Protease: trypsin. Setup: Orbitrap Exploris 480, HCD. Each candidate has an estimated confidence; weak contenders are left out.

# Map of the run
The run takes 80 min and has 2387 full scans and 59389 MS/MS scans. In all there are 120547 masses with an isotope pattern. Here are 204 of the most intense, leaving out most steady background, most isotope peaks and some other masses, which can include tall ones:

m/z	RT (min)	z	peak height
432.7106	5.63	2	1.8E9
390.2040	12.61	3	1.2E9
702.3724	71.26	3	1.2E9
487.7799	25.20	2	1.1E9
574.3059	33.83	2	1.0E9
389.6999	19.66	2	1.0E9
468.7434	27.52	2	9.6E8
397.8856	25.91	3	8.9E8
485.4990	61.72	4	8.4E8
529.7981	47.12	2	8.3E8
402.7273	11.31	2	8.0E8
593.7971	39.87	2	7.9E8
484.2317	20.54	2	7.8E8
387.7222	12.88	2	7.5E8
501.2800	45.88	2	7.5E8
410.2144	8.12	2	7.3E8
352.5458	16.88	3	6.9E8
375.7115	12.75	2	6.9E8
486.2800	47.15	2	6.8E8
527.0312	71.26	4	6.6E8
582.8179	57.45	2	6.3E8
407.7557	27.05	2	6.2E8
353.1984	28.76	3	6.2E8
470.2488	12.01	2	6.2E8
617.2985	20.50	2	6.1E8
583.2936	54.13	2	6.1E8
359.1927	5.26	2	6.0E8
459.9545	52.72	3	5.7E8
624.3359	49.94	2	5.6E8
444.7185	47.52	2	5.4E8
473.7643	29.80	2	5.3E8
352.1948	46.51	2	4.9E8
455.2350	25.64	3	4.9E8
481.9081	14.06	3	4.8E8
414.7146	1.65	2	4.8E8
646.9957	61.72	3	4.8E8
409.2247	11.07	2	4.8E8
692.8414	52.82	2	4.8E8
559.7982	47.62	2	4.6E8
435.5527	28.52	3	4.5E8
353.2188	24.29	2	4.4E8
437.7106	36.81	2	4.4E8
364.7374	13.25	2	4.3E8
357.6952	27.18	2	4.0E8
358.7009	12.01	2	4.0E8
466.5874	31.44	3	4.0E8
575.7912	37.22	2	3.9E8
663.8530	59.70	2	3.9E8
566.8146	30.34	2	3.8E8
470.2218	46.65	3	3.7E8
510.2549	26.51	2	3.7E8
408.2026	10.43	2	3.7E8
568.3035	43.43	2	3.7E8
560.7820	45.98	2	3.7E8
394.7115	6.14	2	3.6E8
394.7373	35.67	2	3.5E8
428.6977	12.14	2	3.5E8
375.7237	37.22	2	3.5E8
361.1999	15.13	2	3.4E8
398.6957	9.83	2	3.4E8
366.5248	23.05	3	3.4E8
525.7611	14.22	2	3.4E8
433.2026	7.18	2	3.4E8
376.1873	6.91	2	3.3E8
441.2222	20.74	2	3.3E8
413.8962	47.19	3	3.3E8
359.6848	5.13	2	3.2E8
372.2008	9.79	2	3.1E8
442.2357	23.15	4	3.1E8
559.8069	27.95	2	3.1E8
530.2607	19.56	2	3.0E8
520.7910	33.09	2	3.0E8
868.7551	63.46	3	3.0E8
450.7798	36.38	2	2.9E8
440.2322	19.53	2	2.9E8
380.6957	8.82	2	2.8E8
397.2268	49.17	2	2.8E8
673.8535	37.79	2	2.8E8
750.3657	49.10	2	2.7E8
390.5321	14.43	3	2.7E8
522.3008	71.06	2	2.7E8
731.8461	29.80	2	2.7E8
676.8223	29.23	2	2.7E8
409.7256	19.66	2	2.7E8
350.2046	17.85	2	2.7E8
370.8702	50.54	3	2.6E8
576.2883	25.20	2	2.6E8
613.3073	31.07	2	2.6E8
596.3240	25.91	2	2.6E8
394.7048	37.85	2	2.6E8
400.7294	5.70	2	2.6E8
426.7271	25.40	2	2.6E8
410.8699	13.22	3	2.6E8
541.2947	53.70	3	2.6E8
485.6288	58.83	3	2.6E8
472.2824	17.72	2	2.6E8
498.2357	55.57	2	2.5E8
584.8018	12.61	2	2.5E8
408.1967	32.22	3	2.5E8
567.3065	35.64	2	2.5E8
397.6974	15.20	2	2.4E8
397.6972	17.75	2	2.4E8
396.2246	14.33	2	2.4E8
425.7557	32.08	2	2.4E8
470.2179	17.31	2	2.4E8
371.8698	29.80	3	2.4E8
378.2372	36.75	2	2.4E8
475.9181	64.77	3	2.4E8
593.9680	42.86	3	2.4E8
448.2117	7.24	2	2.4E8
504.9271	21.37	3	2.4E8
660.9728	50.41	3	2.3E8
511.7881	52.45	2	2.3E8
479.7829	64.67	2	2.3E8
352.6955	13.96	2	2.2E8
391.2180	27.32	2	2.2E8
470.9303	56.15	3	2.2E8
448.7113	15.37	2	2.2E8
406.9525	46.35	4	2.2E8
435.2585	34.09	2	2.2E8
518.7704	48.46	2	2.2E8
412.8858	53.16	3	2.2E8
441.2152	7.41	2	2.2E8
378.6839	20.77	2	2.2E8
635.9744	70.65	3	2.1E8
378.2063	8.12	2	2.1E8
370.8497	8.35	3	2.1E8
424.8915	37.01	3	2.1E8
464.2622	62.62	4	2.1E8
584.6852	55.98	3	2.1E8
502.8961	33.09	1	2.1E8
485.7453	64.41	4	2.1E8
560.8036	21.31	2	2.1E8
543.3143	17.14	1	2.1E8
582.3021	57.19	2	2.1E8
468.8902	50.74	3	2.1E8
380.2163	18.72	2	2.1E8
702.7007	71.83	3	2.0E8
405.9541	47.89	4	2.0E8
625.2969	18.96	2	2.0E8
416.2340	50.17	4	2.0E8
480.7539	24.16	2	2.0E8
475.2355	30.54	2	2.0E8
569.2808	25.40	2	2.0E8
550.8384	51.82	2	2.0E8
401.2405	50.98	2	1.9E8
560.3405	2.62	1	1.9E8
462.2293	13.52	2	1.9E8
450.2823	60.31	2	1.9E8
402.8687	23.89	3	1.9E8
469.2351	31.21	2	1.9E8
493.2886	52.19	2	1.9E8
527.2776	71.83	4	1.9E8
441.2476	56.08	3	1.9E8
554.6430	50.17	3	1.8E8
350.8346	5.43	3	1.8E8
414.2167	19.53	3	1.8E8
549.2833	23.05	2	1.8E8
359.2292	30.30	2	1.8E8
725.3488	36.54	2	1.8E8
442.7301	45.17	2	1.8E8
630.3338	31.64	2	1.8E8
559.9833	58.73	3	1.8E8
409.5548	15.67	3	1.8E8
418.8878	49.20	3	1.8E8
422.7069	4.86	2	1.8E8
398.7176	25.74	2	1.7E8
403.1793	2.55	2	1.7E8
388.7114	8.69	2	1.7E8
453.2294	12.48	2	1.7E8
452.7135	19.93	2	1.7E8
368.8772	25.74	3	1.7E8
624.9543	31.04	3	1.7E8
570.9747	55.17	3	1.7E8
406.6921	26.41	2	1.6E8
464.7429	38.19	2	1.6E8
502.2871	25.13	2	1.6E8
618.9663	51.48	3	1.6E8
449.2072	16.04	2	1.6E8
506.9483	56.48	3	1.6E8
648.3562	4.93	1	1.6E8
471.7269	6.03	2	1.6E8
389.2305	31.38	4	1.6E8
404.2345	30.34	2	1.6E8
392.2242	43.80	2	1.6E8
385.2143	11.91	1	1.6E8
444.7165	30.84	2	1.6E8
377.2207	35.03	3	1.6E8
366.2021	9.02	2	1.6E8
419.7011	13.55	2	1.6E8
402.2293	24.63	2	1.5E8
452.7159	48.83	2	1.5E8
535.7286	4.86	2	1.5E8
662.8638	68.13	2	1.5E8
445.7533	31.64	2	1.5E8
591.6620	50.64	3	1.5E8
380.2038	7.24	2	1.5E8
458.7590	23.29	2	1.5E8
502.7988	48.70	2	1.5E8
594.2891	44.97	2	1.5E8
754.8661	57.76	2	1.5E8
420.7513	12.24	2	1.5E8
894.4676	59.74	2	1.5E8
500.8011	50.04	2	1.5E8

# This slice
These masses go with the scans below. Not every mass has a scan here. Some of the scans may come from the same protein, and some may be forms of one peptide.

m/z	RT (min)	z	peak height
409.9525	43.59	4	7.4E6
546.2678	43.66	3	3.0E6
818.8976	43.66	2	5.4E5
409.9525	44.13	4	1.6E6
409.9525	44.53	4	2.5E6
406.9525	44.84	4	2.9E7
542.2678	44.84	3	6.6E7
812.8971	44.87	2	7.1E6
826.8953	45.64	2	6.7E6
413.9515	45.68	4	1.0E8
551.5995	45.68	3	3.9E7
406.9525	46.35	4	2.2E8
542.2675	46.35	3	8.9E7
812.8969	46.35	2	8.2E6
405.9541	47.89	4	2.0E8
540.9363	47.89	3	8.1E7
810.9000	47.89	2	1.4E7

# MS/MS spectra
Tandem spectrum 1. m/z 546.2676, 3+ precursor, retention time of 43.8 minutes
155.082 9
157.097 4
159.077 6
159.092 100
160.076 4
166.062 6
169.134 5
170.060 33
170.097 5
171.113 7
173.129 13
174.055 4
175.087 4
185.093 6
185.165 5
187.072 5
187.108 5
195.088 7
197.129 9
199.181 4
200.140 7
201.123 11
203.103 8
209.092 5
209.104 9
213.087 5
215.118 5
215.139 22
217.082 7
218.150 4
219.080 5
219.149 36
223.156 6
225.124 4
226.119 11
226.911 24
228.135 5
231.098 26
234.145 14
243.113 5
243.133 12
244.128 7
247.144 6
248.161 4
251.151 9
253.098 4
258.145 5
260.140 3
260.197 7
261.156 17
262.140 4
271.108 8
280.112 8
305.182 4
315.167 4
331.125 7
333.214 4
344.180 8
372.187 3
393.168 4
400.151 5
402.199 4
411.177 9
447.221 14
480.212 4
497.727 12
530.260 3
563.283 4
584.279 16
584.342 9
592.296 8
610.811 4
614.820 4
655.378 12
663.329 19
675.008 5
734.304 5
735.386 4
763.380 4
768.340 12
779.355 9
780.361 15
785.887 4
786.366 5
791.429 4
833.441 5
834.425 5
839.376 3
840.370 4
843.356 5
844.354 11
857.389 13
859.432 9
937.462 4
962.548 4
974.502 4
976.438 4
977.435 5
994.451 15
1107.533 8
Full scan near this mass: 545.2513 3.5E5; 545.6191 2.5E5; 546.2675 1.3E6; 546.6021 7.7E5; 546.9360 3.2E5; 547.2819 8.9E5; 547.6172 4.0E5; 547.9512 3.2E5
Interpreted peaks: 261.156 is y2 +NK; 447.221 is y4 +GE; 584.279 is y5 +H; 857.389 is y7 +AW[Oxidation]; 994.451 is y8 +H; 497.727 is y8^2; 1107.533 is y9 +I; 610.811 is y10^2 +I; 530.260 is b4; 244.128 is y2-17; 372.187 is y3-18; 768.340 is y6-18; 839.376 is y7-18; 840.370 is y7-17; 976.438 is y8-18; 977.435 is y8-17; 833.441 is b7-18; 260.140 is a2; 344.180 is int. TEI; 411.177 is int. HAW[Oxidation]; 159.092 is imm(W)
Sequence: WTEIIHAW[Oxidation]HGENK
Estimated confidence: 75%
Competing matches: anything else (25%)

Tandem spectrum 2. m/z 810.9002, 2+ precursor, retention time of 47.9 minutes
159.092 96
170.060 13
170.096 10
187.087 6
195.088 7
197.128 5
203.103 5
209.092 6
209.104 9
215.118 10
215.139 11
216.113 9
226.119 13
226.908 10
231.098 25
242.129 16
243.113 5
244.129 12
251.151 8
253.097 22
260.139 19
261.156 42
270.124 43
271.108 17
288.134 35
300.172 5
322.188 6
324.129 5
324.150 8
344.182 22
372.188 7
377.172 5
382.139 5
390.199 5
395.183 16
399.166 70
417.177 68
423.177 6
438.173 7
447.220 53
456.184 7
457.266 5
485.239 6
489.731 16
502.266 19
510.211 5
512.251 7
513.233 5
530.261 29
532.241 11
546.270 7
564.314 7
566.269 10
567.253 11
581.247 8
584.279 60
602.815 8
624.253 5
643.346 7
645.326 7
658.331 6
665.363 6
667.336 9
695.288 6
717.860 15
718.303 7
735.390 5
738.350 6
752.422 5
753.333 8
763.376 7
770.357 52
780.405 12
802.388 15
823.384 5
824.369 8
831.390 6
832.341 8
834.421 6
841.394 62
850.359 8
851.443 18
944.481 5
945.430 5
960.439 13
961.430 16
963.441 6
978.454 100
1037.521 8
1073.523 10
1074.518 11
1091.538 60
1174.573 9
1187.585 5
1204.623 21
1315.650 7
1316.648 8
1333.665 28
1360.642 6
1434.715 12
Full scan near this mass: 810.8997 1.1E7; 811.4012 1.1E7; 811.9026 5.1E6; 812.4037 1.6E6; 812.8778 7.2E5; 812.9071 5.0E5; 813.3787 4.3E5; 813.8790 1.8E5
Interpreted peaks: 261.156 is y2 +NK; 390.199 is y3 +E; 447.220 is y4 +G; 584.279 is y5 +H; 770.357 is y6 +W; 841.394 is y7 +A; 978.454 is y8 +H; 489.731 is y8^2; 1091.538 is y9 +I; 546.270 is y9^2; 1204.623 is y10 +I; 602.815 is y10^2; 1333.665 is y11 +E; 667.336 is y11^2; 1434.715 is y12 +T; 717.860 is y12^2; 288.134 is b2 +WT; 417.177 is b3 +E; 530.261 is b4 +I; 643.346 is b5 +I; 780.405 is b6 +H; 851.443 is b7 +A; 1037.521 is b8 +W; 1174.573 is b9 +H; 1360.642 is b11 +GE; 244.129 is y2-17; 372.188 is y3-18; 566.269 is y5-18; 567.253 is y5-17; 753.333 is y6-17; 377.172 is y6-17^2; 823.384 is y7-18; 824.369 is y7-17; 960.439 is y8-18; 961.430 is y8-17; 1073.523 is y9-18; 1074.518 is y9-17; 1187.585 is y10-17; 1315.650 is y11-18; 1316.648 is y11-17; 658.331 is y11-18^2; 270.124 is b2-18; 399.166 is b3-18; 512.251 is b4-18; 260.139 is a2; 502.266 is a4; 802.388 is p-17^2; 195.088 is int. HG; 203.103 is int. TE-28; 209.104 is int. HA; 231.098 is int. TE; 251.151 is int. IH; 322.188 is int. IHA; 324.129 is int. HGE; 344.182 is int. TEI; 395.183 is int. HAW; 438.173 is int. HGEN; 457.266 is int. TEII; 510.211 is int. WHGE; 532.241 is int. HAWH; 159.092 is imm(W)
Sequence: WTEIIHAWHGENK
Estimated confidence: 99%
Competing matches: none close

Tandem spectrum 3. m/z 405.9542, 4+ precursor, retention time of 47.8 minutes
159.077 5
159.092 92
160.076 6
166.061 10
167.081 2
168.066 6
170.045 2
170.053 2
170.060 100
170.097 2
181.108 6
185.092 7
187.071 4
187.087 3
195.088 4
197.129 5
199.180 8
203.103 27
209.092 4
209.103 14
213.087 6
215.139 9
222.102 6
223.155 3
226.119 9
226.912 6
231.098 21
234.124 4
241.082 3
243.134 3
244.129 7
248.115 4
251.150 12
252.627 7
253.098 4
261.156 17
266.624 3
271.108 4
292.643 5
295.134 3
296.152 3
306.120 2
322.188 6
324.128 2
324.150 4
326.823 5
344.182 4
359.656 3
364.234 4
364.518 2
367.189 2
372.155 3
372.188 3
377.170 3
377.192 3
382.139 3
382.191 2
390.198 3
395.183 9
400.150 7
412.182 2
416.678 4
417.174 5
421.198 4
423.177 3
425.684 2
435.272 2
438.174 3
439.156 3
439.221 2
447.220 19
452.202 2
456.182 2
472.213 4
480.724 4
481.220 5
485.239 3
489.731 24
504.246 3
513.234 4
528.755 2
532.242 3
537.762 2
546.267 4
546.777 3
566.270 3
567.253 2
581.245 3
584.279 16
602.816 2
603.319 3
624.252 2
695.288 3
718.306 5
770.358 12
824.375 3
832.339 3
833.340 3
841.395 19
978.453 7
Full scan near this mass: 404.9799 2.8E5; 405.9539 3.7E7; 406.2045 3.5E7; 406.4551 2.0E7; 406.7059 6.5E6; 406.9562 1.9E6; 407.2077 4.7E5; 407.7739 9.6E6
The same neutral mass as scan 2, at another charge and at about the same time. Recurring here: scan 2's y4, y5, y6, y7, y8, y8^2, y9^2 and y10^2.
Interpreted peaks: 261.156 is y2 +NK; 390.198 is y3 +E; 447.220 is y4 +G; 584.279 is y5 +H; 292.643 is y5^2; 770.358 is y6 +W; 841.395 is y7 +A; 421.198 is y7^2; 978.453 is y8 +H; 489.731 is y8^2; 326.823 is y8^3; 546.267 is y9^2 +I; 364.518 is y9^3; 602.816 is y10^2 +I; 417.174 is b3 +WTE; 244.129 is y2-17; 372.188 is y3-18; 187.087 is y3-17^2; 566.270 is y5-18; 567.253 is y5-17; 377.170 is y6-17^2; 824.375 is y7-17; 480.724 is y8-18^2; 481.220 is y8-17^2; 537.762 is y9-17^2; 306.120 is int. HGE-18; 322.188 is int. IHA; 324.128 is int. HGE; 344.182 is int. TEI; 364.234 is int. IIH; 395.183 is int. HAW; 435.272 is int. IIHA; 438.174 is int. HGEN; 452.202 is int. AWHG; 532.242 is int. HAWH; 159.092 is imm(W); 603.319 is y10^2 M+1
Sequence: WTEIIHAWHGENK
Estimated confidence: 99%
Competing matches: none close

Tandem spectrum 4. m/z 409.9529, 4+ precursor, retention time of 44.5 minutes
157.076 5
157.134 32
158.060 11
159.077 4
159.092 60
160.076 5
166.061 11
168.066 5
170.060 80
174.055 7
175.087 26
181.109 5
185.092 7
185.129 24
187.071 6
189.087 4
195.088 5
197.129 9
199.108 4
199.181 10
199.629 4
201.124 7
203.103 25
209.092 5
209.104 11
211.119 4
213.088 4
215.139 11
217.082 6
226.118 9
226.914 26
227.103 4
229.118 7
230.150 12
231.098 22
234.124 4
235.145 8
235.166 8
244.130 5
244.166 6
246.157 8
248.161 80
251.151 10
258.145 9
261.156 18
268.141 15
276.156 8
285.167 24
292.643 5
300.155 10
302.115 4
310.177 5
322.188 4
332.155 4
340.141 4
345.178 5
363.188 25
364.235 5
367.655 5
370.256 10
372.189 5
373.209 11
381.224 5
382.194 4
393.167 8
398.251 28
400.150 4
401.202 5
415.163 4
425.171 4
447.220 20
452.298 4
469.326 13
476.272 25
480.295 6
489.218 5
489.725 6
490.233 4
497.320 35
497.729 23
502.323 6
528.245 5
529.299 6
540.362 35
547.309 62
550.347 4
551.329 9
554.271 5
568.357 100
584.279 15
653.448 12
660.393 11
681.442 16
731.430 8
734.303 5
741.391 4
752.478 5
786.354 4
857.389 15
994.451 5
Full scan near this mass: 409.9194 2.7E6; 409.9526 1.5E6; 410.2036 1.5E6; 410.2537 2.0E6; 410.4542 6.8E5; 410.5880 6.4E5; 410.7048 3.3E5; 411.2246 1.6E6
Interpreted peaks: 261.156 is y2 +NK; 447.220 is y4 +GE; 584.279 is y5 +H; 292.643 is y5^2; 786.354 is y6 +W[Oxidation]; 857.389 is y7 +A; 994.451 is y8 +H; 497.729 is y8^2; 332.155 is y8^3; 554.271 is y9^2 +I; 244.130 is y2-17; 372.189 is y3-18; 489.218 is y8-17^2; 159.092 is imm(W)
Sequence: WTEIIHAW[Oxidation]HGENK
Estimated confidence: 40%
Competing matches: anything else (60%)

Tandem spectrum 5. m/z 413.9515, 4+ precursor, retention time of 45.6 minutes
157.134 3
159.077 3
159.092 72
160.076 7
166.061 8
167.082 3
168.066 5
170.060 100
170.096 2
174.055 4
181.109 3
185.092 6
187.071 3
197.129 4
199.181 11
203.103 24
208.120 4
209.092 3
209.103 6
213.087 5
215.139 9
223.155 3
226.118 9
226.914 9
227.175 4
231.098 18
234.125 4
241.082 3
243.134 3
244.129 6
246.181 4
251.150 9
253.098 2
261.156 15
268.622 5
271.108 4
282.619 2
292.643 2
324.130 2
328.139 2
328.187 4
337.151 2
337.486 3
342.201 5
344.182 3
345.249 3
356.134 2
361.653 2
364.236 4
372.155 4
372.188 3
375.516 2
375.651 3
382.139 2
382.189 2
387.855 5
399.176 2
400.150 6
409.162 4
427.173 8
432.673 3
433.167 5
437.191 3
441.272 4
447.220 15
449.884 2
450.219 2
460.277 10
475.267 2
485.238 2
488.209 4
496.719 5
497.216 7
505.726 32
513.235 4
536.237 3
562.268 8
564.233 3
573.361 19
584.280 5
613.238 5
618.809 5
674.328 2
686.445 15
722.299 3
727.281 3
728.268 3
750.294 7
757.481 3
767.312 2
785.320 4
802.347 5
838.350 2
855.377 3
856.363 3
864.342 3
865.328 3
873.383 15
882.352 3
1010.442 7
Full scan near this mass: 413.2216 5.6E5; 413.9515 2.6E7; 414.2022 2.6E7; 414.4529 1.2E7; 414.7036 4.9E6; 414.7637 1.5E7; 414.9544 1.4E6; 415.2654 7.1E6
Against scan 3, this peptide measures about 31.99 Da heavier. Shared peaks include that scan's y2, y4, y5 and y5^2. Shifted by that mass, divided by the ion's charge: that scan's y6 to 802.347, y7 to 873.383, y8 to 1010.442, y8^2 to 505.726, y8^3 to 337.486.
Interpreted peaks: 261.156 is y2 +NK; 447.220 is y4 +GE; 584.280 is y5 +H; 292.643 is y5^2; 802.347 is y6 +W[Dioxidation]; 873.383 is y7 +A; 1010.442 is y8 +H; 505.726 is y8^2; 337.486 is y8^3; 562.268 is y9^2 +I; 618.809 is y10^2 +I; 244.129 is y2-17; 372.188 is y3-18; 785.320 is y6-17; 855.377 is y7-18; 856.363 is y7-17; 496.719 is y8-18^2; 497.216 is y8-17^2; 674.328 is y11-18^2; 324.130 is int. HGE; 344.182 is int. TEI; 364.236 is int. IIH; 427.173 is int. HAW[Dioxidation]; 564.233 is int. HAW[Dioxidation]H; 159.092 is imm(W)
Sequence: WTEIIHAW[Dioxidation]HGENK
Estimated confidence: 90%
Competing matches: none close

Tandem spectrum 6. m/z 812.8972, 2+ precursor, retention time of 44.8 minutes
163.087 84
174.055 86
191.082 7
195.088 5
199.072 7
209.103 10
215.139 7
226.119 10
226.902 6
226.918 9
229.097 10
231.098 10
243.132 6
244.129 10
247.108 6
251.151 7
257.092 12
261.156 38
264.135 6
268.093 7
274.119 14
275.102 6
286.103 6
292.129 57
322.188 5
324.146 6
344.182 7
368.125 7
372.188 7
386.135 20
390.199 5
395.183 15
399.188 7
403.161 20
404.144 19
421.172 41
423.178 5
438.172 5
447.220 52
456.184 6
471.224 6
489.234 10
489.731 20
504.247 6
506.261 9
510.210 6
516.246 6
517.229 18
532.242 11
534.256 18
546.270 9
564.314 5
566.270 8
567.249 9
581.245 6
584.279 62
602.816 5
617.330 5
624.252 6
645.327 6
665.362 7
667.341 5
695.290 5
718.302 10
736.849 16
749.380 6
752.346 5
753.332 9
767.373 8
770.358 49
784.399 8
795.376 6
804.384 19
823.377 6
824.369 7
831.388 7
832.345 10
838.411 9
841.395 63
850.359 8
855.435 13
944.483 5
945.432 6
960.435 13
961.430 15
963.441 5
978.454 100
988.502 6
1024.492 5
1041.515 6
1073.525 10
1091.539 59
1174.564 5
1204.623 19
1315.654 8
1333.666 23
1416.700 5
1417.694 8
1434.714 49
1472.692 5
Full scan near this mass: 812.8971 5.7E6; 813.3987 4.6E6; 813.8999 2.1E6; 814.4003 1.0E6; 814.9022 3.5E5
Relative to scan 3, the neutral mass is about 3.99 Da heavier. The peaks in common include that scan's y4, y5, y6, y7, y8, y8^2, y9^2 and y10^2. Shifted by that mass: that scan's b3 to 421.172.
Interpreted peaks: 261.156 is y2 +NK; 390.199 is y3 +E; 447.220 is y4 +G; 584.279 is y5 +H; 770.358 is y6 +W; 841.395 is y7 +A; 978.454 is y8 +H; 489.731 is y8^2; 1091.539 is y9 +I; 546.270 is y9^2; 1204.623 is y10 +I; 602.816 is y10^2; 1333.666 is y11 +E; 667.341 is y11^2; 1434.714 is y12 +T; 292.129 is b2 +W[Trp->Kynurenin]T; 421.172 is b3 +E; 534.256 is b4 +I; 784.399 is b6 +IH; 855.435 is b7 +A; 1041.515 is b8 +W; 244.129 is y2-17; 372.188 is y3-18; 566.270 is y5-18; 567.249 is y5-17; 752.346 is y6-18; 753.332 is y6-17; 823.377 is y7-18; 824.369 is y7-17; 960.435 is y8-18; 961.430 is y8-17; 1073.525 is y9-18; 1315.654 is y11-18; 1416.700 is y12-18; 1417.694 is y12-17; 274.119 is b2-18; 403.161 is b3-18; 516.246 is b4-18; 163.087 is a1; 264.135 is a2; 506.261 is a4; 804.384 is p-17^2; 195.088 is int. HG; 209.103 is int. HA; 215.139 is int. EI-28; 231.098 is int. TE; 243.132 is int. EI; 251.151 is int. IH; 322.188 is int. IHA; 324.146 is int. WH; 344.182 is int. TEI; 395.183 is int. HAW; 438.172 is int. HGEN; 510.210 is int. WHGE; 532.242 is int. HAWH
Sequence: W[Trp->Kynurenin]TEIIHAWHGENK
Estimated confidence: 90%
Competing matches: none close

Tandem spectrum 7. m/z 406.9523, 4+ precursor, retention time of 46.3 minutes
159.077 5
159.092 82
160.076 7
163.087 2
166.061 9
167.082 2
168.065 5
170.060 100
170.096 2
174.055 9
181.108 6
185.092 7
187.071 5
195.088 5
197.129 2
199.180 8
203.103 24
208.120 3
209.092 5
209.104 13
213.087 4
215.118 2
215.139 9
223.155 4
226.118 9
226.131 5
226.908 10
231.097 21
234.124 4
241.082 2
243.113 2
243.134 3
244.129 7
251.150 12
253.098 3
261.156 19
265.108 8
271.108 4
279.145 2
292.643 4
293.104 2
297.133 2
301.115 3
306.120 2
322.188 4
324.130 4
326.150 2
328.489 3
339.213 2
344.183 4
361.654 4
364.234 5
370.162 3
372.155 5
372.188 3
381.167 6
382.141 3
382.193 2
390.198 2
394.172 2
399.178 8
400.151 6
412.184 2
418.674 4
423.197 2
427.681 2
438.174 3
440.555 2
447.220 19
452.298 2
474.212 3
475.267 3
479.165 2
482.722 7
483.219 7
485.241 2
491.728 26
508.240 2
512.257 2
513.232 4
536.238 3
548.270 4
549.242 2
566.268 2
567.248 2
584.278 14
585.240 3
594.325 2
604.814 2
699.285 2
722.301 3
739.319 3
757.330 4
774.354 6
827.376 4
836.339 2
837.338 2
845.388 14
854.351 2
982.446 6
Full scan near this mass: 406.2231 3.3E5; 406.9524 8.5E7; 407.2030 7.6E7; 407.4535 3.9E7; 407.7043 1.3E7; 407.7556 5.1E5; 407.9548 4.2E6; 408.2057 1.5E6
The same neutral mass as scan 6, in a different charge state. A modification may sit on another residue here, which would move the fragments between the two sites. The peaks in common include scan 6's y2, y3, y4 and y5.
Interpreted peaks: 261.156 is y2 +NK; 390.198 is y3 +E; 447.220 is y4 +G; 584.278 is y5 +H; 292.643 is y5^2; 774.354 is y6 +W[Trp->Kynurenin]; 845.388 is y7 +A; 423.197 is y7^2; 982.446 is y8 +H; 491.728 is y8^2; 548.270 is y9^2 +I; 604.814 is y10^2 +I; 244.129 is y2-17; 372.188 is y3-18; 566.268 is y5-18; 567.248 is y5-17; 757.330 is y6-17; 827.376 is y7-18; 482.722 is y8-18^2; 483.219 is y8-17^2; 301.115 is int. GEN; 306.120 is int. HGE-18; 322.188 is int. IHA; 324.130 is int. HGE; 344.183 is int. TEI; 364.234 is int. IIH; 399.178 is int. HAW[Trp->Kynurenin]; 438.174 is int. HGEN; 536.238 is int. HAW[Trp->Kynurenin]H; 159.092 is imm(W)
Sequence: WTEIIHAW[Trp->Kynurenin]HGENK
Estimated confidence: 90%
Competing matches: none close

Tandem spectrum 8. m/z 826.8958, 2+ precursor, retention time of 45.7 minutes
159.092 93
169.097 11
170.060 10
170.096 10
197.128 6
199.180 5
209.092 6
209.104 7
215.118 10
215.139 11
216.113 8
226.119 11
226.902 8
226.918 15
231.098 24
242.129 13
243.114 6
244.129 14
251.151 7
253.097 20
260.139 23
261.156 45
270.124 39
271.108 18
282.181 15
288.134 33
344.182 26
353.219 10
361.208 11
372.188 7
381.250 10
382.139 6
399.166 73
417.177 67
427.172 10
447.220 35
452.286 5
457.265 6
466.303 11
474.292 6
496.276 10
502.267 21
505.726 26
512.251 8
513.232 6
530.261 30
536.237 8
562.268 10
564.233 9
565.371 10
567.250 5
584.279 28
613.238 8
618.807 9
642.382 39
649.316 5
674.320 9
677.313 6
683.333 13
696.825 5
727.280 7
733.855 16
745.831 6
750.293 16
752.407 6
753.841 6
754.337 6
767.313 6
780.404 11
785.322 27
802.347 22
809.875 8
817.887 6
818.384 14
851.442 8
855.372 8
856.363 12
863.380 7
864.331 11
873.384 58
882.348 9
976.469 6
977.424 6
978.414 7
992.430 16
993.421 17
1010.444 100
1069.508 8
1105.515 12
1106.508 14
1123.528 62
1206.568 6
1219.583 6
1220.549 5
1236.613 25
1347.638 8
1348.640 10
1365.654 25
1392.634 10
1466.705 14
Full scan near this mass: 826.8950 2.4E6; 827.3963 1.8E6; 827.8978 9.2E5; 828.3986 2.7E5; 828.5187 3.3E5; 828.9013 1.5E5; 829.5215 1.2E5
The same neutral mass as scan 5, in a different charge state and at about the same time. The peaks in common include that scan's y4, y5, y6, y7, y8, y8^2, y9^2 and y10^2.
Interpreted peaks: 261.156 is y2 +NK; 447.220 is y4 +GE; 584.279 is y5 +H; 802.347 is y6 +W[Dioxidation]; 873.384 is y7 +A; 1010.444 is y8 +H; 505.726 is y8^2; 1123.528 is y9 +I; 562.268 is y9^2; 1236.613 is y10 +I; 618.807 is y10^2; 1365.654 is y11 +E; 683.333 is y11^2; 1466.705 is y12 +T; 733.855 is y12^2; 288.134 is b2 +WT; 417.177 is b3 +E; 530.261 is b4 +I; 780.404 is b6 +IH; 851.442 is b7 +A; 1069.508 is b8 +W[Dioxidation]; 1206.568 is b9 +H; 1392.634 is b11 +GE; 696.825 is b11^2; 753.841 is b12^2 +N; 244.129 is y2-17; 372.188 is y3-18; 567.250 is y5-17; 785.322 is y6-17; 855.372 is y7-18; 856.363 is y7-17; 992.430 is y8-18; 993.421 is y8-17; 1105.515 is y9-18; 1106.508 is y9-17; 1219.583 is y10-17; 1347.638 is y11-18; 1348.640 is y11-17; 674.320 is y11-18^2; 270.124 is b2-18; 399.166 is b3-18; 512.251 is b4-18; 260.139 is a2; 502.267 is a4; 752.407 is a6; 817.887 is p-18^2; 818.384 is p-17^2; 209.104 is int. HA; 231.098 is int. TE; 251.151 is int. IH; 344.182 is int. TEI; 427.172 is int. HAW[Dioxidation]; 457.265 is int. TEII; 564.233 is int. HAW[Dioxidation]H; 159.092 is imm(W); 754.337 is b12^2 M+1
Sequence: WTEIIHAW[Dioxidation]HGENK
Estimated confidence: 90%
Competing matches: none close

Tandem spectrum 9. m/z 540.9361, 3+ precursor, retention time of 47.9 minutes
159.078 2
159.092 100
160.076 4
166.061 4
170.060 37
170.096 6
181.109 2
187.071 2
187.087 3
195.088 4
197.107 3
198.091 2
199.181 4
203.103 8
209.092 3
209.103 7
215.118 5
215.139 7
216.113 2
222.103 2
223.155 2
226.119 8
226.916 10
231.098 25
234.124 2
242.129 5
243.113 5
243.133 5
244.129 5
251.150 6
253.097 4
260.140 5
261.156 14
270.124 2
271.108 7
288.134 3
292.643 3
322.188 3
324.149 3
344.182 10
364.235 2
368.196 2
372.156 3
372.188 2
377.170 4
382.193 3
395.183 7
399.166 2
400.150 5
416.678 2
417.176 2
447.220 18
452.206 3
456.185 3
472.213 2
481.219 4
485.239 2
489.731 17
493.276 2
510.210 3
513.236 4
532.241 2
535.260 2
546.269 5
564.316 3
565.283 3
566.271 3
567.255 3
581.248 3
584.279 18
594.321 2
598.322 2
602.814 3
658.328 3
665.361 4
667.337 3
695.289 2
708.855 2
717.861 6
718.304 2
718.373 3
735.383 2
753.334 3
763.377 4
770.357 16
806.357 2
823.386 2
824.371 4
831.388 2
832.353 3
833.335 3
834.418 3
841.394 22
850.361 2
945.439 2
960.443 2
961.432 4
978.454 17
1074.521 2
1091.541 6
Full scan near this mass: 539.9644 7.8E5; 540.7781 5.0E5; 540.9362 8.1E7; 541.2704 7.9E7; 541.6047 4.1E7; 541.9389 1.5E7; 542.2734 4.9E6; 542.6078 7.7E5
The same neutral mass as scan 2, in a different charge state and at about the same time. The peaks in common include that scan's y7, y8, y8^2, y9, y9^2, y10^2, y11^2 and y12^2.
Interpreted peaks: 261.156 is y2 +NK; 447.220 is y4 +GE; 584.279 is y5 +H; 292.643 is y5^2; 770.357 is y6 +W; 841.394 is y7 +A; 978.454 is y8 +H; 489.731 is y8^2; 1091.541 is y9 +I; 546.269 is y9^2; 602.814 is y10^2 +I; 667.337 is y11^2 +E; 717.861 is y12^2 +T; 288.134 is b2 +WT; 417.176 is b3 +E; 244.129 is y2-17; 372.188 is y3-18; 187.087 is y3-17^2; 566.271 is y5-18; 567.255 is y5-17; 753.334 is y6-17; 377.170 is y6-17^2; 823.386 is y7-18; 824.371 is y7-17; 960.443 is y8-18; 961.432 is y8-17; 481.219 is y8-17^2; 1074.521 is y9-17; 658.328 is y11-18^2; 708.855 is y12-18^2; 270.124 is b2-18; 399.166 is b3-18; 260.140 is a2; 535.260 is p-17^3; 159.078 is int. GE-28; 181.109 is int. HA-28; 187.071 is int. GE; 195.088 is int. HG; 203.103 is int. TE-28; 209.103 is int. HA; 215.139 is int. EI-28; 223.155 is int. IH-28; 231.098 is int. TE; 243.133 is int. EI; 251.150 is int. IH; 322.188 is int. IHA; 344.182 is int. TEI; 364.235 is int. IIH; 395.183 is int. HAW; 452.206 is int. AWHG; 493.276 is int. EIIH; 510.210 is int. WHGE; 532.241 is int. HAWH; 159.092 is imm(W)
Sequence: WTEIIHAWHGENK
Estimated confidence: 99%
Competing matches: none close

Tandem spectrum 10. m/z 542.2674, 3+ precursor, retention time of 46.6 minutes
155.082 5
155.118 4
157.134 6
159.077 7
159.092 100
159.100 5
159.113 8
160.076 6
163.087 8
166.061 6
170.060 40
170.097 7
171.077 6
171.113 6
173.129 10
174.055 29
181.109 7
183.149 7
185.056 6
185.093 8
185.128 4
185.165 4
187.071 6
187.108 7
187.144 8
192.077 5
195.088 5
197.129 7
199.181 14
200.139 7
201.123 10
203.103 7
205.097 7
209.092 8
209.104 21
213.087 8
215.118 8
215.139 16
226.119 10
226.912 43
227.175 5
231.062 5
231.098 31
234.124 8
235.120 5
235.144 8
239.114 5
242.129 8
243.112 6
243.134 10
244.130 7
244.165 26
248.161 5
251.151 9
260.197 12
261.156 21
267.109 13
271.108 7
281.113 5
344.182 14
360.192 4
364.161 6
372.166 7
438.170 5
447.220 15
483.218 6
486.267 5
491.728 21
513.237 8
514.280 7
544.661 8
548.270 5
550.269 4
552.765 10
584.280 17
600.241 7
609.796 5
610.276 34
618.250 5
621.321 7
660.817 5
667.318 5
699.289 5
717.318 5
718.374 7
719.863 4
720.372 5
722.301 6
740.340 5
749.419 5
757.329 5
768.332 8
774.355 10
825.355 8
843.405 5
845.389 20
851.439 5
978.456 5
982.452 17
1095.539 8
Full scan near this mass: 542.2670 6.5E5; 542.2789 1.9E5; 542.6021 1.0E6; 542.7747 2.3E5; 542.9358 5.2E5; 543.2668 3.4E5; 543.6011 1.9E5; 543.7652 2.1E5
Same neutral mass as scan 7, at another charge and at about the same time. The peaks in common include scan 7's y2, y4, y5, y6, y7, y8, y8^2 and y9^2.
Interpreted peaks: 261.156 is y2 +NK; 447.220 is y4 +GE; 584.280 is y5 +H; 774.355 is y6 +W[Trp->Kynurenin]; 845.389 is y7 +A; 982.452 is y8 +H; 491.728 is y8^2; 1095.539 is y9 +I; 548.270 is y9^2; 719.863 is y12^2 +TEI; 851.439 is b7; 244.130 is y2-17; 757.329 is y6-17; 483.218 is y8-17^2; 660.817 is y11-17^2; 344.182 is int. TEI; 438.170 is int. HGEN; 159.092 is imm(W); 720.372 is y12^2 M+1
Sequence: WTEIIHAW[Trp->Kynurenin]HGENK
Estimated confidence: 90%
Competing matches: none close

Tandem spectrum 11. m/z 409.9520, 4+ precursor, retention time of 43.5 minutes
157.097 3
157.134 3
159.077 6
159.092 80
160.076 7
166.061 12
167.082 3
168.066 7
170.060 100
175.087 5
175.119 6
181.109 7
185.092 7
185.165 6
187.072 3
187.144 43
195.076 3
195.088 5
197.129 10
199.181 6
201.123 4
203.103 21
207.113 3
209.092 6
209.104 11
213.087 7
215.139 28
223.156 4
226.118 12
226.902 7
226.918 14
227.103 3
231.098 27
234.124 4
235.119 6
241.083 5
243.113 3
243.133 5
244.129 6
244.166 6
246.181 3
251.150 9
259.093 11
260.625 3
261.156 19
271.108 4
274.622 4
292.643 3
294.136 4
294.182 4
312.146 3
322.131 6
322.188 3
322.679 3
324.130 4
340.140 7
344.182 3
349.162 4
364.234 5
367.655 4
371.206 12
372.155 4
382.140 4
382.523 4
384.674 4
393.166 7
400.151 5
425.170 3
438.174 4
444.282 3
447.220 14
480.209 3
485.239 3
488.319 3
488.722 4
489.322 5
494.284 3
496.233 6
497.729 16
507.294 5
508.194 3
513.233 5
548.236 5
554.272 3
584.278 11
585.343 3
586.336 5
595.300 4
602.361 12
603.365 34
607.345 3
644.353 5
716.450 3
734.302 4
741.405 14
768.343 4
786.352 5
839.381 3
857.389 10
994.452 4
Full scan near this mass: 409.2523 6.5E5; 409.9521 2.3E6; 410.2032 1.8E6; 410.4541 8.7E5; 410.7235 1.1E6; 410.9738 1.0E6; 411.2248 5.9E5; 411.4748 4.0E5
Relative to scan 3, the neutral mass is about 15.99 Da heavier. Recurring here: that scan's y2, y4, y5 and y5^2. Moved by the same mass, divided by the ion's charge: scan 3's y6 to 786.352, y7 to 857.389, y8 to 994.452, y8^2 to 497.729, y9^2 to 554.272.
Interpreted peaks: 261.156 is y2 +NK; 447.220 is y4 +GE; 584.278 is y5 +H; 292.643 is y5^2; 786.352 is y6 +W[Oxidation]; 857.389 is y7 +A; 994.452 is y8 +H; 497.729 is y8^2; 554.272 is y9^2 +I; 244.129 is y2-17; 768.343 is y6-18; 384.674 is y6-18^2; 839.381 is y7-18; 488.722 is y8-18^2; 322.188 is int. IHA; 324.130 is int. HGE; 344.182 is int. TEI; 364.234 is int. IIH; 438.174 is int. HGEN; 548.236 is int. HAW[Oxidation]H; 159.092 is imm(W)
Sequence: WTEIIHAW[Oxidation]HGENK
Estimated confidence: 90%
Competing matches: none close

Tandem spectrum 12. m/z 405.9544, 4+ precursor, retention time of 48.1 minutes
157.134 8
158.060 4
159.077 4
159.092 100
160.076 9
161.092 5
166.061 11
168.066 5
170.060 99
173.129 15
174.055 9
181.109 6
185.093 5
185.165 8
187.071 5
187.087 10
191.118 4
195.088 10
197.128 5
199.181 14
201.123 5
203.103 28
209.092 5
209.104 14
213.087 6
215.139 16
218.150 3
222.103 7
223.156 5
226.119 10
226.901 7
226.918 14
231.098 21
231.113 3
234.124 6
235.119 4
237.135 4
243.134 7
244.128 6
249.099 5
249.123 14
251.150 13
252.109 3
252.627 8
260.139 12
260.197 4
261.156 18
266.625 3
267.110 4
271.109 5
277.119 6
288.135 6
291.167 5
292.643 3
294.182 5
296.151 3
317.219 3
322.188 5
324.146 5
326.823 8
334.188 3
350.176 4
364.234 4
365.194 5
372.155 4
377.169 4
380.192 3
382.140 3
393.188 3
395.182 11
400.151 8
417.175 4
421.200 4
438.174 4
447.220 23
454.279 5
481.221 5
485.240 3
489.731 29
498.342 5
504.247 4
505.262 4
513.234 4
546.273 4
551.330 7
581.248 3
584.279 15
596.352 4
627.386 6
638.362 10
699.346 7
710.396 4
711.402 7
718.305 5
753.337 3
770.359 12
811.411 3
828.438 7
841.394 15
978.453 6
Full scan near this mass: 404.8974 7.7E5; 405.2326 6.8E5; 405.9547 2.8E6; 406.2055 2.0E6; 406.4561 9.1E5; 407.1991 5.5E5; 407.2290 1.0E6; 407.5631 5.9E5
The same precursor as scan 3 and at about the same time. Shared peaks include that scan's y5^2, y6, y7, y7^2, y8, y8^2, y8^3 and y9^2.
Interpreted peaks: 261.156 is y2 +NK; 447.220 is y4 +GE; 584.279 is y5 +H; 292.643 is y5^2; 770.359 is y6 +W; 841.394 is y7 +A; 421.200 is y7^2; 978.453 is y8 +H; 489.731 is y8^2; 326.823 is y8^3; 546.273 is y9^2 +I; 288.135 is b2 +WT; 417.175 is b3 +E; 244.128 is y2-17; 753.337 is y6-17; 377.169 is y6-17^2; 481.221 is y8-17^2; 260.139 is a2; 322.188 is int. IHA; 364.234 is int. IIH; 395.182 is int. HAW; 438.174 is int. HGEN; 159.092 is imm(W)
Sequence: WTEIIHAWHGENK
Estimated confidence: 99%
Competing matches: none close

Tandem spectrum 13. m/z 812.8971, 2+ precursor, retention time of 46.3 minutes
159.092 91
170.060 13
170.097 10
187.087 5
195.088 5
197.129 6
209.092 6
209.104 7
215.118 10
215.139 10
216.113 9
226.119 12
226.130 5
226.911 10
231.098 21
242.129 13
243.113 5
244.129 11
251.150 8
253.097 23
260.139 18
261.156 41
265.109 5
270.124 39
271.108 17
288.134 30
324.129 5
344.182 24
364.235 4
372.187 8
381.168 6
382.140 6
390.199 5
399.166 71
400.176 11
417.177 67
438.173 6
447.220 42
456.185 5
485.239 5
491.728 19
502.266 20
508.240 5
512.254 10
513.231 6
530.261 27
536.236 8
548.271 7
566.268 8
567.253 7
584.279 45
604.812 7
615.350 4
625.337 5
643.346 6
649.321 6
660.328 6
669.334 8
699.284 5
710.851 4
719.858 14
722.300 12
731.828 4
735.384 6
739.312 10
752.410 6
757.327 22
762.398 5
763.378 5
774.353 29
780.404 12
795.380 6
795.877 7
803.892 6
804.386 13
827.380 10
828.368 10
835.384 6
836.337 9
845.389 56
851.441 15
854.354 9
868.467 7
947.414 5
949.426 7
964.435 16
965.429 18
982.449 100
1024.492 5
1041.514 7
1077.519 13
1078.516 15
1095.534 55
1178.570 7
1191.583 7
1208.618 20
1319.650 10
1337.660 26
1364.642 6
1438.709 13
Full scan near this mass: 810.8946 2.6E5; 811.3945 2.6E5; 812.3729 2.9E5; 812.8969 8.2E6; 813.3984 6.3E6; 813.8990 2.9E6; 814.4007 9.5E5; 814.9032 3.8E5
The same precursor as scan 6, but 2 min later. A modification may sit on another residue here, which would move the fragments between the two sites. The peaks in common include that scan's b8, y2, y3, y4 and y5.
Interpreted peaks: 261.156 is y2 +NK; 390.199 is y3 +E; 447.220 is y4 +G; 584.279 is y5 +H; 774.353 is y6 +W[Trp->Kynurenin]; 845.389 is y7 +A; 982.449 is y8 +H; 491.728 is y8^2; 1095.534 is y9 +I; 548.271 is y9^2; 1208.618 is y10 +I; 604.812 is y10^2; 1337.660 is y11 +E; 669.334 is y11^2; 1438.709 is y12 +T; 719.858 is y12^2; 288.134 is b2 +WT; 417.177 is b3 +E; 530.261 is b4 +I; 643.346 is b5 +I; 780.404 is b6 +H; 851.441 is b7 +A; 1041.514 is b8 +W[Trp->Kynurenin]; 1178.570 is b9 +H; 1364.642 is b11 +GE; 244.129 is y2-17; 372.187 is y3-18; 566.268 is y5-18; 567.253 is y5-17; 757.327 is y6-17; 827.380 is y7-18; 828.368 is y7-17; 964.435 is y8-18; 965.429 is y8-17; 1077.519 is y9-18; 1078.516 is y9-17; 1191.583 is y10-17; 1319.650 is y11-18; 660.328 is y11-18^2; 710.851 is y12-18^2; 270.124 is b2-18; 399.166 is b3-18; 512.254 is b4-18; 625.337 is b5-18; 762.398 is b6-18; 260.139 is a2; 502.266 is a4; 615.350 is a5; 752.410 is a6; 803.892 is p-18^2; 804.386 is p-17^2; 195.088 is int. HG; 209.104 is int. HA; 231.098 is int. TE; 251.150 is int. IH; 324.129 is int. HGE; 344.182 is int. TEI; 364.235 is int. IIH; 438.173 is int. HGEN; 536.236 is int. HAW[Trp->Kynurenin]H; 159.092 is imm(W)
Sequence: WTEIIHAW[Trp->Kynurenin]HGENK
Estimated confidence: 90%
Competing matches: none close

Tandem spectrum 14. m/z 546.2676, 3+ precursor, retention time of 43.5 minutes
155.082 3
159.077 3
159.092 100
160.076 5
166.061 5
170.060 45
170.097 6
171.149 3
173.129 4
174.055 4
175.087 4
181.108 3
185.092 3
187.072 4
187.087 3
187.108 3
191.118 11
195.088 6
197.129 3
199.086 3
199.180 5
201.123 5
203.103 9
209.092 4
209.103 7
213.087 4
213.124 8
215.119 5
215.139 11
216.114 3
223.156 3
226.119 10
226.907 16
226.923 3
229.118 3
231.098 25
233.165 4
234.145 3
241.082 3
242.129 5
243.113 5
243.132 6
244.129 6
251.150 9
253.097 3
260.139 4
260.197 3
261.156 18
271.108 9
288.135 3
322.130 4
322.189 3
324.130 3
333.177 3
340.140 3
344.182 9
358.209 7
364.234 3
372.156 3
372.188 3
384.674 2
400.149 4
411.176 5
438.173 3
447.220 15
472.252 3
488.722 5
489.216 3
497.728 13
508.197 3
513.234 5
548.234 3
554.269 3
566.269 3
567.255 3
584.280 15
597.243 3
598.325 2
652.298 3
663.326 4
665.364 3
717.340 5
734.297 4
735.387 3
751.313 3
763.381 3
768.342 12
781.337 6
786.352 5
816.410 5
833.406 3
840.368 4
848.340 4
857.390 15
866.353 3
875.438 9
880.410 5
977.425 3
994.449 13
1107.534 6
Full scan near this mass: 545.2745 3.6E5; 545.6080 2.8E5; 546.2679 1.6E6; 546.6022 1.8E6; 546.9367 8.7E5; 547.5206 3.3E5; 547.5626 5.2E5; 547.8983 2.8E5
The same neutral mass as scan 11, at another charge and at about the same time. Recurring here: scan 11's y2, y4, y5, y6, y7, y8, y8^2 and y9^2.
Interpreted peaks: 261.156 is y2 +NK; 447.220 is y4 +GE; 584.280 is y5 +H; 786.352 is y6 +W[Oxidation]; 857.390 is y7 +A; 994.449 is y8 +H; 497.728 is y8^2; 1107.534 is y9 +I; 554.269 is y9^2; 288.135 is b2 +WT; 244.129 is y2-17; 372.188 is y3-18; 187.087 is y3-17^2; 566.269 is y5-18; 567.255 is y5-17; 768.342 is y6-18; 384.674 is y6-18^2; 840.368 is y7-17; 977.425 is y8-17; 488.722 is y8-18^2; 489.216 is y8-17^2; 717.340 is y12-17^2; 260.139 is a2; 322.189 is int. IHA; 324.130 is int. HGE; 344.182 is int. TEI; 364.234 is int. IIH; 411.176 is int. HAW[Oxidation]; 438.173 is int. HGEN; 548.234 is int. HAW[Oxidation]H; 159.092 is imm(W)
Sequence: WTEIIHAW[Oxidation]HGENK
Estimated confidence: 90%
Competing matches: none close

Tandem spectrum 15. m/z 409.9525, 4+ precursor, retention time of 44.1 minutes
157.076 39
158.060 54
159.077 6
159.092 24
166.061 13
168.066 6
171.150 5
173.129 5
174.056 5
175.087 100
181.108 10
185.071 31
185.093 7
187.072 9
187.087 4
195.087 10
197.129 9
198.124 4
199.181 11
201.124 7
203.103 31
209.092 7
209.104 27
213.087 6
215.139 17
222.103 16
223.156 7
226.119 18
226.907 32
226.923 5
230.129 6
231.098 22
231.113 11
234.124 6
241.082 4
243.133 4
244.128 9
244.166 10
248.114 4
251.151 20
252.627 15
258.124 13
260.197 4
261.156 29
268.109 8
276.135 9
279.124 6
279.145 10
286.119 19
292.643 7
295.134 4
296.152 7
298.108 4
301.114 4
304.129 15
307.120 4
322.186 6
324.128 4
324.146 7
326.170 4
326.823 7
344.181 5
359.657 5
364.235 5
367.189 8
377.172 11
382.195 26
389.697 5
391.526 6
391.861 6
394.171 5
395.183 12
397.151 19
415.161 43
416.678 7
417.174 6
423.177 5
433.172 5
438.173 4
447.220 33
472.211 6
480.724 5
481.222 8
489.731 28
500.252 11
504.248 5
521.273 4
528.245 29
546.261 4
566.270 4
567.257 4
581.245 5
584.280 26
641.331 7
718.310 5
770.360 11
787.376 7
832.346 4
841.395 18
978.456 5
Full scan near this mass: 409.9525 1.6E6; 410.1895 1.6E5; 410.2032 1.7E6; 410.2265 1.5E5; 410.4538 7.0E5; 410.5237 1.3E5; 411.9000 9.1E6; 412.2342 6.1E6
Same neutral mass as scan 14, in a different charge state. A modification may sit on another residue here, which would move the fragments between the two sites. Shared peaks include scan 14's y2, y4 and y5.
Interpreted peaks: 261.156 is y2 +NK; 447.220 is y4 +GE; 584.280 is y5 +H; 292.643 is y5^2; 770.360 is y6 +W; 841.395 is y7 +A; 978.456 is y8 +H; 489.731 is y8^2; 326.823 is y8^3; 304.129 is b2 +W[Oxidation]T; 433.172 is b3 +E; 546.261 is b4 +I; 244.128 is y2-17; 187.087 is y3-17^2; 566.270 is y5-18; 567.257 is y5-17; 377.172 is y6-17^2; 480.724 is y8-18^2; 481.222 is y8-17^2; 286.119 is b2-18; 415.161 is b3-18; 528.245 is b4-18; 641.331 is b5-18; 389.697 is b6-18^2; 175.087 is a1; 276.135 is a2; 301.114 is int. GEN; 322.186 is int. IHA; 324.128 is int. HGE; 326.170 is int. TEI-18; 344.181 is int. TEI; 364.235 is int. IIH; 395.183 is int. HAW; 438.173 is int. HGEN; 159.092 is imm(W)
Sequence: W[Oxidation]TEIIHAWHGENK
Estimated confidence: 70%
Competing matches: anything else (30%)

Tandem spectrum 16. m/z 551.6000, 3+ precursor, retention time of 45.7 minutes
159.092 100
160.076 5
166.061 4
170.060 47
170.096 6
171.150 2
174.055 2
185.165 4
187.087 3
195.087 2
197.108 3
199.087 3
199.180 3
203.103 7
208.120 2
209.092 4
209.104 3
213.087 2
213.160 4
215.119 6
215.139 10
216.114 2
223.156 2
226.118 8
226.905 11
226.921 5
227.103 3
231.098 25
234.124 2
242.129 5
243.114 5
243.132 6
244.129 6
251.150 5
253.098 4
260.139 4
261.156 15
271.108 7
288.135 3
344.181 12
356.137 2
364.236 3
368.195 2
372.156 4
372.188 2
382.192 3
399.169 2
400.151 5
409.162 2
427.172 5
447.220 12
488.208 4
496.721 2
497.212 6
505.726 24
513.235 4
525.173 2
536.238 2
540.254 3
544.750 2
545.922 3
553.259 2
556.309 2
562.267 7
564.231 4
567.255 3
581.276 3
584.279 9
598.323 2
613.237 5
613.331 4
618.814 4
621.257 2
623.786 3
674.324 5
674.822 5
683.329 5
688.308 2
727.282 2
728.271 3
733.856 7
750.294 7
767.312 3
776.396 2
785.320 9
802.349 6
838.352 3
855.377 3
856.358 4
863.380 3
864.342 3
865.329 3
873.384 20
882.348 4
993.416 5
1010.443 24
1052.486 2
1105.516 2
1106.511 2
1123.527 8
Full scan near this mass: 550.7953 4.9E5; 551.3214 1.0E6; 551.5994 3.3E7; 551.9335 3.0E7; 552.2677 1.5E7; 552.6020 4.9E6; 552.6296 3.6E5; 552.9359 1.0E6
Same neutral mass as scan 8, at another charge and at about the same time. The peaks in common include that scan's y7, y8, y8^2, y9, y9^2, y10^2, y11^2 and y12^2.
Interpreted peaks: 261.156 is y2 +NK; 447.220 is y4 +GE; 584.279 is y5 +H; 802.349 is y6 +W[Dioxidation]; 873.384 is y7 +A; 1010.443 is y8 +H; 505.726 is y8^2; 1123.527 is y9 +I; 562.267 is y9^2; 618.814 is y10^2 +I; 683.329 is y11^2 +E; 733.856 is y12^2 +T; 288.135 is b2 +WT; 244.129 is y2-17; 372.188 is y3-18; 187.087 is y3-17^2; 567.255 is y5-17; 785.320 is y6-17; 855.377 is y7-18; 856.358 is y7-17; 993.416 is y8-17; 496.721 is y8-18^2; 497.212 is y8-17^2; 1105.516 is y9-18; 1106.511 is y9-17; 553.259 is y9-18^2; 674.324 is y11-18^2; 674.822 is y11-17^2; 399.169 is b3-18; 260.139 is a2; 545.922 is p-17^3; 195.087 is int. HG; 203.103 is int. TE-28; 209.104 is int. HA; 213.087 is int. TE-18; 215.139 is int. EI-28; 223.156 is int. IH-28; 231.098 is int. TE; 243.132 is int. EI; 251.150 is int. IH; 344.181 is int. TEI; 356.137 is int. W[Dioxidation]H; 364.236 is int. IIH; 427.172 is int. HAW[Dioxidation]; 540.254 is int. IHAW[Dioxidation]; 564.231 is int. HAW[Dioxidation]H; 159.092 is imm(W)
Sequence: WTEIIHAW[Dioxidation]HGENK
Estimated confidence: 90%
Competing matches: none close

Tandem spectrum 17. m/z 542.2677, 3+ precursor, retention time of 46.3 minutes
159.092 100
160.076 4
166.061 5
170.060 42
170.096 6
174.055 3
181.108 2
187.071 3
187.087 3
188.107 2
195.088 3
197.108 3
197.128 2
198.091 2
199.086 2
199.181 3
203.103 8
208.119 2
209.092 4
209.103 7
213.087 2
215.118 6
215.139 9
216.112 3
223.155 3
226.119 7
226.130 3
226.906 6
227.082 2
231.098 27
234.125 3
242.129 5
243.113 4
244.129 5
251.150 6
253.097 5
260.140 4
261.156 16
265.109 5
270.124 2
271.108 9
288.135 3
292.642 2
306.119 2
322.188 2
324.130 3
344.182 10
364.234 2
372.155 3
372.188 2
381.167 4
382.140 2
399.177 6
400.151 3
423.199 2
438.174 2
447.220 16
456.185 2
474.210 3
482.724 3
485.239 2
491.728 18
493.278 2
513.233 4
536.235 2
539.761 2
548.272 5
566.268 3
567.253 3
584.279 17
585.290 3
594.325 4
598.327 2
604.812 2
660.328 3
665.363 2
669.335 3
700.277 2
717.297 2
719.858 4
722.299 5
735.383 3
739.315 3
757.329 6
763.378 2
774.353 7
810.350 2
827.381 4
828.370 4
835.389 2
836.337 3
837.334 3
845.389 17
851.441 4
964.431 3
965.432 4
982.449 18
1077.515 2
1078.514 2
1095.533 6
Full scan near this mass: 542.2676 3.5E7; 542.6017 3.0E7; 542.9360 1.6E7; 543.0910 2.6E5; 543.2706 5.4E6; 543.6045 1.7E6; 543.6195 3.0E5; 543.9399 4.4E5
Same precursor as scan 10 and at about the same time. Shared peaks include that scan's y5, y6, y7, y8, y8^2, y9, y9^2 and y12^2.
Interpreted peaks: 261.156 is y2 +NK; 447.220 is y4 +GE; 584.279 is y5 +H; 292.642 is y5^2; 774.353 is y6 +W[Trp->Kynurenin]; 845.389 is y7 +A; 423.199 is y7^2; 982.449 is y8 +H; 491.728 is y8^2; 1095.533 is y9 +I; 548.272 is y9^2; 604.812 is y10^2 +I; 669.335 is y11^2 +E; 719.858 is y12^2 +T; 288.135 is b2 +WT; 851.441 is b7; 244.129 is y2-17; 372.188 is y3-18; 187.087 is y3-17^2; 566.268 is y5-18; 567.253 is y5-17; 757.329 is y6-17; 827.381 is y7-18; 828.370 is y7-17; 964.431 is y8-18; 965.432 is y8-17; 482.724 is y8-18^2; 1077.515 is y9-18; 1078.514 is y9-17; 539.761 is y9-17^2; 660.328 is y11-18^2; 270.124 is b2-18; 260.140 is a2; 181.108 is int. HA-28; 187.071 is int. GE; 195.088 is int. HG; 203.103 is int. TE-28; 209.103 is int. HA; 213.087 is int. TE-18; 223.155 is int. IH-28; 231.098 is int. TE; 251.150 is int. IH; 306.119 is int. HGE-18; 322.188 is int. IHA; 324.130 is int. HGE; 344.182 is int. TEI; 364.234 is int. IIH; 399.177 is int. HAW[Trp->Kynurenin]; 438.174 is int. HGEN; 493.278 is int. EIIH; 536.235 is int. HAW[Trp->Kynurenin]H; 159.092 is imm(W)
Sequence: WTEIIHAW[Trp->Kynurenin]HGENK
Estimated confidence: 90%
Competing matches: none close

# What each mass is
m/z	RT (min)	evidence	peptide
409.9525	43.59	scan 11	WTEIIHAW[Oxidation]HGENK
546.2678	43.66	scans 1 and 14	WTEIIHAW[Oxidation]HGENK
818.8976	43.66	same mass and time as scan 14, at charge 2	WTEIIHAW[Oxidation]HGENK
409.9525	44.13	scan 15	W[Oxidation]TEIIHAWHGENK (uncertain)
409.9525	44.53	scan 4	WTEIIHAW[Oxidation]HGENK (only a guess)
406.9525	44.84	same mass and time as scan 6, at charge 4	W[Trp->Kynurenin]TEIIHAWHGENK
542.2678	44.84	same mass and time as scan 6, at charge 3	W[Trp->Kynurenin]TEIIHAWHGENK
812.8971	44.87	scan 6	W[Trp->Kynurenin]TEIIHAWHGENK
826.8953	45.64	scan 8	WTEIIHAW[Dioxidation]HGENK
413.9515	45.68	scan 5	WTEIIHAW[Dioxidation]HGENK
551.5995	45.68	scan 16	WTEIIHAW[Dioxidation]HGENK
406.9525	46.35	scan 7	WTEIIHAW[Trp->Kynurenin]HGENK
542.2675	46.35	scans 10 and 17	WTEIIHAW[Trp->Kynurenin]HGENK
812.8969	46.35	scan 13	WTEIIHAW[Trp->Kynurenin]HGENK
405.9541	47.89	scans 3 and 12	WTEIIHAWHGENK
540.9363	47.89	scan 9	WTEIIHAWHGENK
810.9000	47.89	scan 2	WTEIIHAWHGENK